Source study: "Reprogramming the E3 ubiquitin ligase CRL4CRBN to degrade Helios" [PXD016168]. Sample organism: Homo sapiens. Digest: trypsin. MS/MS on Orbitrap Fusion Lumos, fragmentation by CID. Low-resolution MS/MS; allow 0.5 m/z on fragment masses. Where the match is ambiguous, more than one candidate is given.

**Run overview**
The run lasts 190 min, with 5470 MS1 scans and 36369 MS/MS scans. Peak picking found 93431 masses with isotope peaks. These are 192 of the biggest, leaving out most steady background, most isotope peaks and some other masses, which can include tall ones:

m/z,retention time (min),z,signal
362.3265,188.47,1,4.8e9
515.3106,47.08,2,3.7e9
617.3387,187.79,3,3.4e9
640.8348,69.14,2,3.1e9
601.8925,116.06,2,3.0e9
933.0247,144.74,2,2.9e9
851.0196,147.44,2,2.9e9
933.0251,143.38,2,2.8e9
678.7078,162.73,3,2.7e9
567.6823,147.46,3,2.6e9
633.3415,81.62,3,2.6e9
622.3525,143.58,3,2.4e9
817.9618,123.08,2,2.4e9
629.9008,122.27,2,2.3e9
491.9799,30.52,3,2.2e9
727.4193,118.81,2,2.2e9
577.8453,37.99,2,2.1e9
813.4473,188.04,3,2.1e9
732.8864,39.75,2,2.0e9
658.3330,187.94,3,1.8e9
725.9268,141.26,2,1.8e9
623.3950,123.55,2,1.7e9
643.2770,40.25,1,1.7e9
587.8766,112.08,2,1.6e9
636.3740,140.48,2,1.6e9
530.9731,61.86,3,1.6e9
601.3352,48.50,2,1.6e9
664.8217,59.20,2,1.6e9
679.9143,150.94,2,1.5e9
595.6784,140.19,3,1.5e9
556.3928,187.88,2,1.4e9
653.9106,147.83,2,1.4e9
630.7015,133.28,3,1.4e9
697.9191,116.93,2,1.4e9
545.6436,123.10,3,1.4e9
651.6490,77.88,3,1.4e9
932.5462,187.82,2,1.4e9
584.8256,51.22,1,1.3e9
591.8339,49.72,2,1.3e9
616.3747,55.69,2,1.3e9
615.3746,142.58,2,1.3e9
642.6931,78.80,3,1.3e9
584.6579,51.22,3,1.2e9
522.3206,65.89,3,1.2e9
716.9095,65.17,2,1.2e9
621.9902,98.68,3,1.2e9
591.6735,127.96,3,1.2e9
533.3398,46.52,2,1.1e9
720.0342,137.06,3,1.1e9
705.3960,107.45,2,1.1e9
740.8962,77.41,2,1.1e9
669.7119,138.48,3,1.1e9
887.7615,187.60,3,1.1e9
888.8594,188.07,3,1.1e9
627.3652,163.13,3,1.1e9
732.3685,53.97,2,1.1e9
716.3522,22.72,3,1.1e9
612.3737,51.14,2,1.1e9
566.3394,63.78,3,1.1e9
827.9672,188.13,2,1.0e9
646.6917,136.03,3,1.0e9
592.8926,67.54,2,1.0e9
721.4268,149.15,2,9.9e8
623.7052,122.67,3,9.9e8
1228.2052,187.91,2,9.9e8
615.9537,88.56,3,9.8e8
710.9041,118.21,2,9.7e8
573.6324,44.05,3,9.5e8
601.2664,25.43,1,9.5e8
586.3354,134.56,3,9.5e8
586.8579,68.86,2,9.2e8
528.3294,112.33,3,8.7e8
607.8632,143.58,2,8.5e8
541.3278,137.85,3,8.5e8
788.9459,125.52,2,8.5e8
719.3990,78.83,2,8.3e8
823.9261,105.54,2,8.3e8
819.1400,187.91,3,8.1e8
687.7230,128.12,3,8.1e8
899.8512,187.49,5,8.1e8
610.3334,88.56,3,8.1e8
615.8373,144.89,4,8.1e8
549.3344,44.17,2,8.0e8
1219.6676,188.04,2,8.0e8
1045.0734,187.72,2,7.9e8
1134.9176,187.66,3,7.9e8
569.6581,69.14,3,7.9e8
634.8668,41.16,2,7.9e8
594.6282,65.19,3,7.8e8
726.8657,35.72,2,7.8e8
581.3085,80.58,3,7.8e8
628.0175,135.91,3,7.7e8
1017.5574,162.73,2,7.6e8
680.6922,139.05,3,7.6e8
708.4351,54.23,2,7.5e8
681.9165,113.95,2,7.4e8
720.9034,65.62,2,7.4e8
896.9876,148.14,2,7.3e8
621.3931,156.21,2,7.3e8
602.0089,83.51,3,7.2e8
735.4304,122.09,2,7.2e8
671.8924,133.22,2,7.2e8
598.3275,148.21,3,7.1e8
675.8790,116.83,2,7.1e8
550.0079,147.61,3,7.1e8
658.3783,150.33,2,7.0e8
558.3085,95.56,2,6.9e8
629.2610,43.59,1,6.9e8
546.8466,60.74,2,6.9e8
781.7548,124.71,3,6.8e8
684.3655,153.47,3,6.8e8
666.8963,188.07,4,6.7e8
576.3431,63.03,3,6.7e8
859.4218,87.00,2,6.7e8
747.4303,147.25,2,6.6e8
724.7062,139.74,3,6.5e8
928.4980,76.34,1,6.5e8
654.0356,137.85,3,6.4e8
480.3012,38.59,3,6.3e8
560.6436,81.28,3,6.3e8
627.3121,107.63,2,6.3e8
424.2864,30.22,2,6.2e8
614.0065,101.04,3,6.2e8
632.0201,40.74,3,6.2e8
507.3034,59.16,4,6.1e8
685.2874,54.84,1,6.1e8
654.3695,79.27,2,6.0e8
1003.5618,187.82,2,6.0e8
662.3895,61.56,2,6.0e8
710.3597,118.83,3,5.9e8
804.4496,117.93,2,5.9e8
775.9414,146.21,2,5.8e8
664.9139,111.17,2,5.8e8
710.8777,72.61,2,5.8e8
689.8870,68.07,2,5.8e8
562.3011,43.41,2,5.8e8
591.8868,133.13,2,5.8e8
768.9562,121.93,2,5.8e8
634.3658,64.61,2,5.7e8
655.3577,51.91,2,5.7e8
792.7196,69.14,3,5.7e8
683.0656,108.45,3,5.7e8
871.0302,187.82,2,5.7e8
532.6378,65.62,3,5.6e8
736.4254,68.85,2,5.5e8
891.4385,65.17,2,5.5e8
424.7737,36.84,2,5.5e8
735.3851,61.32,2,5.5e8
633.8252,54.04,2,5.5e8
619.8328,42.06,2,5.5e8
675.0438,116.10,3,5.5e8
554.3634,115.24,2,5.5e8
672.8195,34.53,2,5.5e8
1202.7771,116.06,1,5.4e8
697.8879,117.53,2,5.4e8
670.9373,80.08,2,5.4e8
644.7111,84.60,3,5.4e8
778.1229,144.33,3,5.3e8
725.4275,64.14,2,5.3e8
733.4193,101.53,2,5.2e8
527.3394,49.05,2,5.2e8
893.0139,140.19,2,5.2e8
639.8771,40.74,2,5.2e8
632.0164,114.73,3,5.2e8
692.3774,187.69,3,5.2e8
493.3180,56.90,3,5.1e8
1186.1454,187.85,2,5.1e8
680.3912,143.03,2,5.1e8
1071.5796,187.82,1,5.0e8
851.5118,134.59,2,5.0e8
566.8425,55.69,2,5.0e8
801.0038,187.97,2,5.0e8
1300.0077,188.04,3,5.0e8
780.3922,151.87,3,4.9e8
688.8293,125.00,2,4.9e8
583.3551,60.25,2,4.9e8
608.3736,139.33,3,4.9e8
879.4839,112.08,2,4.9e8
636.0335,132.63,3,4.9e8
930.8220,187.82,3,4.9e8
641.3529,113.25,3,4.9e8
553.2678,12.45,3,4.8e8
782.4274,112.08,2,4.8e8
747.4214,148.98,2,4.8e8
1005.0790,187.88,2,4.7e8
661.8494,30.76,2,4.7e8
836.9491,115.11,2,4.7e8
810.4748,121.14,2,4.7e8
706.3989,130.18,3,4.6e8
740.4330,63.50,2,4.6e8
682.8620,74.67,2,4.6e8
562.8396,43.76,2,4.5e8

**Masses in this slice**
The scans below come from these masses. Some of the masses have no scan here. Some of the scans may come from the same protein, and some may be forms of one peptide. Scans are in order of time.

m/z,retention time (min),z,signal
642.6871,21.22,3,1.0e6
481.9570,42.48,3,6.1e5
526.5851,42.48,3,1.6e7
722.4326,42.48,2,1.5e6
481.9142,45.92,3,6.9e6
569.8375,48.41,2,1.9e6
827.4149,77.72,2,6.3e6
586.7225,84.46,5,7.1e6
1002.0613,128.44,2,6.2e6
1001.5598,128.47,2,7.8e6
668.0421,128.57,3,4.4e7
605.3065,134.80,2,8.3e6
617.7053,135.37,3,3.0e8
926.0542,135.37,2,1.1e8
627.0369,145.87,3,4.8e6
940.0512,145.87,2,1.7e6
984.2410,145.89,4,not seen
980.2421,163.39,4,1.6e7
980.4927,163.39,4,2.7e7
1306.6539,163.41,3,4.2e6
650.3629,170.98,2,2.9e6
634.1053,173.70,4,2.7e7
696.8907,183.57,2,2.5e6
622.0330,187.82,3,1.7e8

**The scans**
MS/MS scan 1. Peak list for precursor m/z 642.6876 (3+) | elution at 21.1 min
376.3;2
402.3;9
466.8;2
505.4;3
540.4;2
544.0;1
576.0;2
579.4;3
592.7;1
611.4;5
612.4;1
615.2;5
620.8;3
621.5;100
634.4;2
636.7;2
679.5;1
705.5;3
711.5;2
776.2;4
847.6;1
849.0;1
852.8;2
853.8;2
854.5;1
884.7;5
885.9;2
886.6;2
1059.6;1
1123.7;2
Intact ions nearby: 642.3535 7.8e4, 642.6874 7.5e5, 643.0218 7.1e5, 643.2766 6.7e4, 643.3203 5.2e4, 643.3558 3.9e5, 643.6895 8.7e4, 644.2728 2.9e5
Rank 1: [TMT6plex]-TK[TMT6plex]DEM[Oxidation]AAAEEK[TMT6plex] [near certain, 99%]
Fragment annotation:
376.3	y1
505.4	y2
634.4	y3
705.5	y4
847.6	y6
1123.7	y8
402.3	b3²⁺
466.8	b4²⁺
576.0	b6²⁺
711.5	b9²⁺
776.2	b10²⁺
636.7	prec-H2O³⁺

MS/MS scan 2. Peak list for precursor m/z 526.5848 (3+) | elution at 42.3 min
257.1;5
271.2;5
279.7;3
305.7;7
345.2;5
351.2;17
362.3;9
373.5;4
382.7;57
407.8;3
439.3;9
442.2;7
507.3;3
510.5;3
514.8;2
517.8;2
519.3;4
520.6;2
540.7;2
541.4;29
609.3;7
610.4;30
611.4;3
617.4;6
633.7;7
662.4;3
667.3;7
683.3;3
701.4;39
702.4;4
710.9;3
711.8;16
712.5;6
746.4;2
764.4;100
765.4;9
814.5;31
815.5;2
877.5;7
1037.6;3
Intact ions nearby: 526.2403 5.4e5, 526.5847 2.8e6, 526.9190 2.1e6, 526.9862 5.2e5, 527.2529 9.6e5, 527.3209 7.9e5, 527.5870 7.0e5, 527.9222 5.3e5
Rank 1: [TMT6plex]-DPVC[Carbamidomethyl]LPC[Carbamidomethyl]DHVH [near certain, 99%]
Fragment annotation:
507.3	y4
667.3	y5
764.4	y6
382.7	y6²⁺
877.5	y7
439.3	y7²⁺
1037.6	y8
519.3	y8²⁺
617.4	y10²⁺
345.2	b1
442.2	b2
541.4	b3
701.4	b4
351.2	b4²⁺
814.5	b5
407.8	b5²⁺
662.4	b9²⁺
711.8	b10²⁺
702.4	b4+i
765.4	y6+i
815.5	b5+i

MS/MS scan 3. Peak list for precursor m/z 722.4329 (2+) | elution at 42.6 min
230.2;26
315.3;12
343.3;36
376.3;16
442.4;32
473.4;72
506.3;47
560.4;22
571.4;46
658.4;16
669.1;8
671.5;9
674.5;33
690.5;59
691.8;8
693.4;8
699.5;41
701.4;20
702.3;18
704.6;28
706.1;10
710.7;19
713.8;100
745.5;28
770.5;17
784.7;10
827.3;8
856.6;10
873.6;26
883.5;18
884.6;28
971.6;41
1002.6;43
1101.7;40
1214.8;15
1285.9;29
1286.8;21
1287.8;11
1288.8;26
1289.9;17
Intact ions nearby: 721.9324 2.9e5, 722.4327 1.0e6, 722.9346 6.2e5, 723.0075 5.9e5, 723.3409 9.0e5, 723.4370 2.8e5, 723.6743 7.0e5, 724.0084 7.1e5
Rank 1: [TMT6plex]-LVEQANSPK[TMT6plex] [near certain, 99%]
Fragment annotation:
376.3	y1
473.4	y2
560.4	y3
674.5	y4
745.5	y5
873.6	y6
1002.6	y7
1101.7	y8
343.3	b1
442.4	b2
571.4	b3
699.5	b4
770.5	b5
884.6	b6
971.6	b7
315.3	a1
671.5	a4
856.6	a6 or y6-NH3
713.8	prec-H2O²⁺

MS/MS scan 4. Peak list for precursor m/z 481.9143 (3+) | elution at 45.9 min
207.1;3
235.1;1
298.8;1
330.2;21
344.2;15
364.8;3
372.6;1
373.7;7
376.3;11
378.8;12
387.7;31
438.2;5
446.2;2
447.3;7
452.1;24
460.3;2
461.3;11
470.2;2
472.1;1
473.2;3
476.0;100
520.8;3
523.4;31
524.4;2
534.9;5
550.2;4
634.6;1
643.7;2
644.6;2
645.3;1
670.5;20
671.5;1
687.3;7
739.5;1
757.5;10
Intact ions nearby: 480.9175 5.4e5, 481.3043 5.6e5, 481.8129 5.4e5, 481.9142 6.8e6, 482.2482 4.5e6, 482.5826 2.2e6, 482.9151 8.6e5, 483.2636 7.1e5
Rank 1: [TMT6plex]-C[Carbamidomethyl]C[Carbamidomethyl]HSFFK[TMT6plex] [near certain, 99%]
Fragment annotation:
376.3	y1
523.4	y2
670.5	y3
757.5	y4
550.2	b2
687.3	b3
344.2	b3²⁺
387.7	b4²⁺
461.3	b5²⁺
534.9	b6²⁺
378.8	b4-H2O²⁺
452.1	b5-H2O²⁺
476.0	prec-H2O³⁺
524.4	y2+i
671.5	y3+i

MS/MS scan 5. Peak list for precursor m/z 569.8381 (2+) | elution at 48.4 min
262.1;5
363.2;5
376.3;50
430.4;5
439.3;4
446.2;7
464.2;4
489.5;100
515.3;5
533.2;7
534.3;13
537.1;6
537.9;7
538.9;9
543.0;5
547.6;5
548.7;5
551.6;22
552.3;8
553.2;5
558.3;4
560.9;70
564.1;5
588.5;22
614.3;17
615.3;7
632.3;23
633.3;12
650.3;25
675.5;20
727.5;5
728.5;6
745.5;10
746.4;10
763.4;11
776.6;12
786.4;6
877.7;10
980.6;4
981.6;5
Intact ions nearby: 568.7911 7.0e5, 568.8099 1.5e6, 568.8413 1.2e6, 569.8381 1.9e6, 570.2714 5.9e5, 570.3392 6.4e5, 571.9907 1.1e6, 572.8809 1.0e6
Rank 1: FNTTSVIK[TMT6plex] [near certain, 99%]
Fragment annotation:
376.3	y1
489.5	y2
588.5	y3
675.5	y4
776.6	y5
877.7	y6
439.3	y6²⁺
262.1	b2
363.2	b3
464.2	b4
650.3	b6
763.4	b7
446.2	b4-H2O
533.2	b5-H2O
534.3	b5-NH3
632.3	b6-H2O
745.5	b7-H2O
746.4	b7-NH3
560.9	prec-H2O²⁺

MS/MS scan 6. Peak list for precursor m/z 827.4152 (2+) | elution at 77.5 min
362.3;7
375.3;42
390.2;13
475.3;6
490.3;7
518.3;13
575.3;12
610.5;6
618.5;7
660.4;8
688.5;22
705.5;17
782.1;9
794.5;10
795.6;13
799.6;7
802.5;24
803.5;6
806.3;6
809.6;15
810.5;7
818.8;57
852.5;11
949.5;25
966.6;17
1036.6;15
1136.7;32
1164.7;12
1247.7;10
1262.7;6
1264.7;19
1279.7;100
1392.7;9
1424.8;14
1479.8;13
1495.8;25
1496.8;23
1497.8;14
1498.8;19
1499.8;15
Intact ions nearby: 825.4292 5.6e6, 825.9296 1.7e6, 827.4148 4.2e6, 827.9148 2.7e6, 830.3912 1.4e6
Rank 1: [TMT6plex]-C[Carbamidomethyl]QGLNFSGADLSR [near certain, 99%]
Fragment annotation:
375.3	y3
490.3	y4
618.5	y6
705.5	y7
852.5	y8
966.6	y9
1136.7	y11
1264.7	y12
390.2	b1
518.3	b2
575.3	b3
688.5	b4
802.5	b5
949.5	b6
1036.6	b7
1164.7	b9
1279.7	b10
1392.7	b11
1479.8	b12
1247.7	y12-NH3
1262.7	b10-NH3
362.3	a1
660.4	a4
818.8	prec-H2O²⁺
803.5	b5+i

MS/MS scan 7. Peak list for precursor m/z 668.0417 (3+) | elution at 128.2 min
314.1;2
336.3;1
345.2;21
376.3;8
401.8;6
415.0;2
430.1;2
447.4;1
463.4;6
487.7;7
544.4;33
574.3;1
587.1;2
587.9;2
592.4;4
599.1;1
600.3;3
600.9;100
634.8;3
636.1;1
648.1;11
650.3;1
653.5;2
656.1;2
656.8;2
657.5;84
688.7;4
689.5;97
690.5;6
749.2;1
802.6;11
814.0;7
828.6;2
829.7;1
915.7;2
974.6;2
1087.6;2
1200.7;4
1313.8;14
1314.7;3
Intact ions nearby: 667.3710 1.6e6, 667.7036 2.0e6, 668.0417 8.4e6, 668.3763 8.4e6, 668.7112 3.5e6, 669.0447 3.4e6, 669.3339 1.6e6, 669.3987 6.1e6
Rank 1: [TMT6plex]-TEDAAQELLLPESK[TMT6plex] [near certain, 99%]
Fragment annotation:
376.3	y1
463.4	y2
592.4	y3
689.5	y4
345.2	y4²⁺
802.6	y5
401.8	y5²⁺
915.7	y6
974.6	b7
487.7	b7²⁺
1087.6	b8
544.4	b8²⁺
1200.7	b9
600.9	b9²⁺
1313.8	b10
657.5	b10²⁺
814.0	b13²⁺
690.5	y4+i
1314.7	b10+i

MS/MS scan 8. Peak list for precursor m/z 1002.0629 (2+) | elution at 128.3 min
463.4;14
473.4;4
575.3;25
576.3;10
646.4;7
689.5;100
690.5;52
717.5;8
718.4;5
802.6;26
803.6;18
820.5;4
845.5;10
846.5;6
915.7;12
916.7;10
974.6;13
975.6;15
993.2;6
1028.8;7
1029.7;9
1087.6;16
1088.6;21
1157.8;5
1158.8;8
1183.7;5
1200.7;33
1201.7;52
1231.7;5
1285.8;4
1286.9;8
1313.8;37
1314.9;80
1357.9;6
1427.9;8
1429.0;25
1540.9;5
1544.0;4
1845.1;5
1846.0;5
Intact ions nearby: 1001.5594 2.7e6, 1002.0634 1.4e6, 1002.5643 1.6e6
Rank 1: [TMT6plex]-TEDAAQELLLPESK[TMT6plex] picked at isotope +1 [near certain, 99%]
Fragment annotation:
463.4	y2
689.5	y4
802.6	y5
915.7	y6
1028.8	y7
1157.8	y8
1427.9	y11
575.3	b3
646.4	b4
717.5	b5
845.5	b6
974.6	b7
1087.6	b8
1200.7	b9
1313.8	b10
1183.7	b9-NH3
576.3	b3+i
690.5	y4+i
846.5	b6+i

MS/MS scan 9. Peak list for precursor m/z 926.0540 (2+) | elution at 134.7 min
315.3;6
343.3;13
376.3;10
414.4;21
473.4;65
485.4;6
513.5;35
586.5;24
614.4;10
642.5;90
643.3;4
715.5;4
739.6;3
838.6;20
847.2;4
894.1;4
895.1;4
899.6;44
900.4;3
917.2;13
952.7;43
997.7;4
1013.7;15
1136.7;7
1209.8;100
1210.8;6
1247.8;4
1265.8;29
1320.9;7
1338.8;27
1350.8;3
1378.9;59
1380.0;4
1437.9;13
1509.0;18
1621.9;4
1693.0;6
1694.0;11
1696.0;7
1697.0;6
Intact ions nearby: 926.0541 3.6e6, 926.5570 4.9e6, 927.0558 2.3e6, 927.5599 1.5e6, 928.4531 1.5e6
Rank 1: [TMT6plex]-IAVEPVNPSELPK[TMT6plex] [near certain, 99%]
Fragment annotation:
376.3	y1
473.4	y2
586.5	y3
715.5	y4
899.6	y6
1013.7	y7
1209.8	y9
1338.8	y10
1437.9	y11
1509.0	y12
343.3	b1
414.4	b2
513.5	b3
642.5	b4
739.6	b5
838.6	b6
952.7	b7
1136.7	b9
1265.8	b10
1378.9	b11
1320.9	y10-H2O
1247.8	b10-H2O
315.3	a1
485.4	a3
614.4	a4
1350.8	a11
917.2	prec-H2O²⁺
643.3	b4+i
900.4	y6+i
1210.8	y9+i
1380.0	b11+i

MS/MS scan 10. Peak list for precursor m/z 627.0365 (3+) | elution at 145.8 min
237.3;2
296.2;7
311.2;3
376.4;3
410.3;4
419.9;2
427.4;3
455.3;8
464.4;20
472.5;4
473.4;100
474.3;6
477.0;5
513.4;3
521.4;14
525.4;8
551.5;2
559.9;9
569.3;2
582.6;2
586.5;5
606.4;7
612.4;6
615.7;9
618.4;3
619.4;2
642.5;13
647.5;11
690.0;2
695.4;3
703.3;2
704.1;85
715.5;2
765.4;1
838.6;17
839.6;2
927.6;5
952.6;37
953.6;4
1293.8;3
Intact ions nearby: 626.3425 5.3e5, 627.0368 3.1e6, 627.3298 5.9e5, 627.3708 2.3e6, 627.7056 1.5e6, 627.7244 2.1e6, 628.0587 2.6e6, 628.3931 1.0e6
Compared with scan 9, this peptide measures about 27.99 Da heavier. The peaks in common include scan 9's b3, b4, b6, b7, y1, y2, y3 and y4. Shifted by that mass: that scan's b10 to 1293.8, y6 to 927.6.
Rank 1: [TMT6plex]-IAVEPVNPS[Formyl]ELPK[TMT6plex] [very likely, 90%]
Fragment annotation:
376.4	y1
473.4	y2
237.3	y2²⁺
586.5	y3
715.5	y4
927.6	y6
464.4	y6²⁺
521.4	y7²⁺
513.4	b3
642.5	b4
838.6	b6
952.6	b7
477.0	b7²⁺
525.4	b8²⁺
1293.8	b10
647.5	b10²⁺
704.1	b11²⁺
455.3	y6-H2O²⁺ or y2-H2O
474.3	y2+i
839.6	b6+i
953.6	b7+i

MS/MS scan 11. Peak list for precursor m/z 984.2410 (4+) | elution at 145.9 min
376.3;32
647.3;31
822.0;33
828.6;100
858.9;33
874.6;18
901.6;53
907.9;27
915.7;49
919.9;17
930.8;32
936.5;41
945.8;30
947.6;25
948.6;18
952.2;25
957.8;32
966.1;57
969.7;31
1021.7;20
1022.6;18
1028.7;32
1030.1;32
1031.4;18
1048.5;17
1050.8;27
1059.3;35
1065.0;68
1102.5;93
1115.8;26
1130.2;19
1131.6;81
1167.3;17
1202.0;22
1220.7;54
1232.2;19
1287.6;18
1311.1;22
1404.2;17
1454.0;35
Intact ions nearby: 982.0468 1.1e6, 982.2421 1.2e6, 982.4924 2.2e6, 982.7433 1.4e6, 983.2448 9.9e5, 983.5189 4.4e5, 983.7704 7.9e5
Rank 1: [TMT6plex]-GGSSEPGTELQTTEQQAGASASM[Oxidation]AVDAVAEPANAVK[TMT6plex] [toss-up, 60%]; alternatively something else [toss-up, 40%]
Fragment annotation:
376.3	y1
828.6	y6
957.8	y7
1028.7	y8
1102.5	y21²⁺
647.3	b5
1031.4	b9
1030.1	b19²⁺
1311.1	b25²⁺
1404.2	b27²⁺
1454.0	b28²⁺
874.6	a8

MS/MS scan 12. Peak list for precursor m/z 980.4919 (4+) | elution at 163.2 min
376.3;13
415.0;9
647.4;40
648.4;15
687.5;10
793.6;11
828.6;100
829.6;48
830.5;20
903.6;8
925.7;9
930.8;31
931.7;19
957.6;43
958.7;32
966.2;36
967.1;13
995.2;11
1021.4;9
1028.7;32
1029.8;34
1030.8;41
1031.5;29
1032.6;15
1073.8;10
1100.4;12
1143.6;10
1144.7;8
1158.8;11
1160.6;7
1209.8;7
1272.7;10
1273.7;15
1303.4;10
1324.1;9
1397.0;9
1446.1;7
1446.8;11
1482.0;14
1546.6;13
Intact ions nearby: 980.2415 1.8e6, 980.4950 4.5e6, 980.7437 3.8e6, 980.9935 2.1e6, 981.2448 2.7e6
Rank 1: [TMT6plex]-GGSSEPGTELQTTEQQAGASASMAVDAVAEPANAVK[TMT6plex] picked at isotope +1 [toss-up, 50%]; alternatively [TMT6plex]-GGSSEPGTELQTTEQ[Deamidated]QAGASASMAVDAVAEPANAVK[TMT6plex] [long shot, 15%]; alternatively [TMT6plex]-GGSSEPGTELQTTEQQ[Deamidated]AGASASMAVDAVAEPANAVK[TMT6plex] [long shot, 15%]; alternatively [TMT6plex]-GGSSEPGTELQ[Deamidated]TTEQQAGASASMAVDAVAEPANAVK[TMT6plex] [long shot, 5%]; alternatively something else [long shot, 15%]
Fragment annotation for the leading candidate:
376.3	y1
828.6	y6
415.0	y6²⁺
957.6	y7
1028.7	y8
966.2	y18²⁺
1324.1	y25²⁺
647.4	b5
1144.7	b10
1272.7	b11
687.5	b12²⁺
1073.8	b20²⁺
1303.4	b25²⁺
1446.1	b28²⁺
1143.6	b22-H2O²⁺
1446.8	a13
930.8	y17²⁺ or b16²⁺
1029.8	b19²⁺ or y20²⁺
648.4	b5+i
829.6	y6+i
958.7	y7+i

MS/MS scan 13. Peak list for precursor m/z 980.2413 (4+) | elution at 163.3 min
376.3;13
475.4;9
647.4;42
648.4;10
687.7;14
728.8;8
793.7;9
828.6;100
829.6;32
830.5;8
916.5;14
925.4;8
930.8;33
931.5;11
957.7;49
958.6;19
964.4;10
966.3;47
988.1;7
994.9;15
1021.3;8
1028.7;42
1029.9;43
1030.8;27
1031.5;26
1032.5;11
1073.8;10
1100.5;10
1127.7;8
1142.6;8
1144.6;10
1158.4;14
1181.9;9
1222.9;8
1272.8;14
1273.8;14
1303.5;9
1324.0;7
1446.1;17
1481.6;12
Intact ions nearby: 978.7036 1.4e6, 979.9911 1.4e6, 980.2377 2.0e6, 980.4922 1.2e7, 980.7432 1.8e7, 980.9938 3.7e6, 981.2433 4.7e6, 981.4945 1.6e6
Rank 1: [TMT6plex]-GGSSEPGTELQTTEQQAGASASMAVDAVAEPANAVK[TMT6plex] [very likely, 90%]
Fragment annotation:
376.3	y1
475.4	y2
828.6	y6
957.7	y7
1028.7	y8
1127.7	y9
966.3	y18²⁺
1158.4	y22²⁺
1222.9	y23²⁺
1324.0	y25²⁺
647.4	b5
1144.6	b10
1272.8	b11
1073.8	b20²⁺
1303.5	b25²⁺
1446.1	b28²⁺
1481.6	b29²⁺
930.8	y17²⁺ or b16²⁺
994.9	y19²⁺ or b18²⁺
1029.9	b19²⁺ or y20²⁺
648.4	b5+i
829.6	y6+i
958.6	y7+i
1273.8	b11+i

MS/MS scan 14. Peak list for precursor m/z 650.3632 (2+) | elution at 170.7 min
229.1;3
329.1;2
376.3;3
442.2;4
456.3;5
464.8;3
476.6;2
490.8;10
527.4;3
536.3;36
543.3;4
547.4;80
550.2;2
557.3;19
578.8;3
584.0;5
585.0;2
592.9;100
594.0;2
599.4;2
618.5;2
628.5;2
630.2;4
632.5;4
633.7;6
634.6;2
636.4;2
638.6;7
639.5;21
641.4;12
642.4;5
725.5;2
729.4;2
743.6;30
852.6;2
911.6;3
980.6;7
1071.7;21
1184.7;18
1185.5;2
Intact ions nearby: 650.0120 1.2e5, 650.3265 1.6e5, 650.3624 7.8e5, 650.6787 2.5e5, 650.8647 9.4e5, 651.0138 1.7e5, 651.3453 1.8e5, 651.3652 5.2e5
Rank 1: [TMT6plex]-ILDATPAC[Carbamidomethyl]LP [near certain, 99%]
Fragment annotation:
229.1	y2
557.3	y5
729.4	y7
456.3	b2
743.6	b5
911.6	b7
1071.7	b8
1184.7	b9
442.2	y4-H2O
725.5	b5-H2O
543.3	a3
641.4	prec-H2O²⁺

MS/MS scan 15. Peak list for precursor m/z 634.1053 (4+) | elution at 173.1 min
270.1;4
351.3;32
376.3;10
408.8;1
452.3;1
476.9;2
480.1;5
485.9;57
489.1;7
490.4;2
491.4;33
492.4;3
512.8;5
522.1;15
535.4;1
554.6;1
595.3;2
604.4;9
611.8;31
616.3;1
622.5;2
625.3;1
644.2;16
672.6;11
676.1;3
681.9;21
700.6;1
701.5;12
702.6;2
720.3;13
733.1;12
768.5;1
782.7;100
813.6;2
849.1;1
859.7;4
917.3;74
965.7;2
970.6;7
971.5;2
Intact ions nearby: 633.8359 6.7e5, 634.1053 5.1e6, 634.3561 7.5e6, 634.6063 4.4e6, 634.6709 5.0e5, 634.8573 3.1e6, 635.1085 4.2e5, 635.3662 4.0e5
Rank 1: [TMT6plex]-SLSVFHHWQIVPGDPLDK[TMT6plex] [near certain, 99%]
Fragment annotation:
376.3	y1
491.4	y2
604.4	y3
701.5	y4
351.3	y4²⁺
970.6	y7
485.9	y7²⁺
733.1	b10²⁺
489.1	b10³⁺
782.7	b11²⁺
522.1	b11³⁺
859.7	b13²⁺
917.3	b14²⁺
611.8	b14³⁺
965.7	b15²⁺
644.2	b15³⁺
681.9	b16³⁺
720.3	b17³⁺
492.4	y2+i
702.6	y4+i
971.5	y7+i

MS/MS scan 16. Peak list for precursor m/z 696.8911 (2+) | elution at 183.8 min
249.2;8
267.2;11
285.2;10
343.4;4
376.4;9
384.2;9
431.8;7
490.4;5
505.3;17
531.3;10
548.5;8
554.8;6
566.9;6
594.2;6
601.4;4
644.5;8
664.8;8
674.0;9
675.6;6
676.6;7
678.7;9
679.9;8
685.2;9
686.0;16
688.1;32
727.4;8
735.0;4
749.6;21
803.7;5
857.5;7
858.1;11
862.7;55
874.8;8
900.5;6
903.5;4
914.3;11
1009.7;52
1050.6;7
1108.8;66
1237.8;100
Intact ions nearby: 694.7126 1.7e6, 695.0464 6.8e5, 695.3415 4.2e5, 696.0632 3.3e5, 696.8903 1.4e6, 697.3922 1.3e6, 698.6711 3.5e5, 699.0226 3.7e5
Rank 1: [TMT6plex]-IFSTALFVEH [near certain, 99%]
Fragment annotation:
285.2	y2
384.2	y3
531.3	y4
644.5	y5
903.5	y8
1050.6	y9
343.4	b1
490.4	b2
749.6	b5
862.7	b6
1009.7	b7
1108.8	b8
1237.8	b9
267.2	y2-H2O
688.1	prec-H2O²⁺

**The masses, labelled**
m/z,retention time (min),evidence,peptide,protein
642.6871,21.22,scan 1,[TMT6plex]-TK[TMT6plex]DEM[Oxidation]AAAEEK[TMT6plex],RNF213
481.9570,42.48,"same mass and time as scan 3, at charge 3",[TMT6plex]-LVEQANSPK[TMT6plex],SLU7
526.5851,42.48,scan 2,[TMT6plex]-DPVC[Carbamidomethyl]LPC[Carbamidomethyl]DHVH,RNF213
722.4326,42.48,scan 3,[TMT6plex]-LVEQANSPK[TMT6plex],SLU7
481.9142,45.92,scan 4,[TMT6plex]-C[Carbamidomethyl]C[Carbamidomethyl]HSFFK[TMT6plex],SLU7
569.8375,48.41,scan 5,FNTTSVIK[TMT6plex],EFTUD2
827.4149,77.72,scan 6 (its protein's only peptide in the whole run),[TMT6plex]-C[Carbamidomethyl]QGLNFSGADLSR,KCTD9 (rests on one peptide)
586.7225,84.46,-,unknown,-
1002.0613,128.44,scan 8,[TMT6plex]-TEDAAQELLLPESK[TMT6plex] picked at isotope +1,RNF213
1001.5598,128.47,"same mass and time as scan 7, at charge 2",[TMT6plex]-TEDAAQELLLPESK[TMT6plex],RNF213
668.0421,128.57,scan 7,[TMT6plex]-TEDAAQELLLPESK[TMT6plex],RNF213
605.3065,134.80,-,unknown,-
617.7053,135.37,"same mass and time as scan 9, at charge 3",[TMT6plex]-IAVEPVNPSELPK[TMT6plex],EFTUD2
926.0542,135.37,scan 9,[TMT6plex]-IAVEPVNPSELPK[TMT6plex],EFTUD2
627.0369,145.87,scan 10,[TMT6plex]-IAVEPVNPS[Formyl]ELPK[TMT6plex],EFTUD2
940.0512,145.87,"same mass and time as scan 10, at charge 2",[TMT6plex]-IAVEPVNPS[Formyl]ELPK[TMT6plex],EFTUD2
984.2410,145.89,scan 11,[TMT6plex]-GGSSEPGTELQTTEQQAGASASM[Oxidation]AVDAVAEPANAVK[TMT6plex] (uncertain),"RNF213, if the peptide is right"
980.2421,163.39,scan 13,[TMT6plex]-GGSSEPGTELQTTEQQAGASASMAVDAVAEPANAVK[TMT6plex],RNF213
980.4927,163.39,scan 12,[TMT6plex]-GGSSEPGTELQTTEQQAGASASMAVDAVAEPANAVK[TMT6plex] picked at isotope +1 (only a guess),"RNF213, if the peptide is right"
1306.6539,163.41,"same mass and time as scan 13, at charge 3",[TMT6plex]-GGSSEPGTELQTTEQQAGASASMAVDAVAEPANAVK[TMT6plex],RNF213
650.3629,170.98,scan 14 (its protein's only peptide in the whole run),[TMT6plex]-ILDATPAC[Carbamidomethyl]LP,NUBP2 (rests on one peptide)
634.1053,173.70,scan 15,[TMT6plex]-SLSVFHHWQIVPGDPLDK[TMT6plex],EFTUD2
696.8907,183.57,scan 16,[TMT6plex]-IFSTALFVEH,RNF213
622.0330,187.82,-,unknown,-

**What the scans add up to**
- Scans 1, 2, 7, 8, 13 and 16: 5 peptides of E3 ubiquitin-protein ligase RNF213 (RNF213, Q63HN8). These scans cover residues 234-283, 317-327, 3923-3932 and 4006-4016 of its 5207 residues. Scans 11 and 12 may belong here too.
- Scans 3 and 4: 2 peptides of Pre-mRNA-splicing factor SLU7 (SLU7, O95391). These scans cover residues 209-217 and 445-451 of its 586 residues.
- Scans 5, 9, 10 and 15: 3 peptides of 116 kDa U5 small nuclear ribonucleoprotein component (EFTUD2, Q15029). These scans cover residues 582-602 and 897-914 of its 972 residues.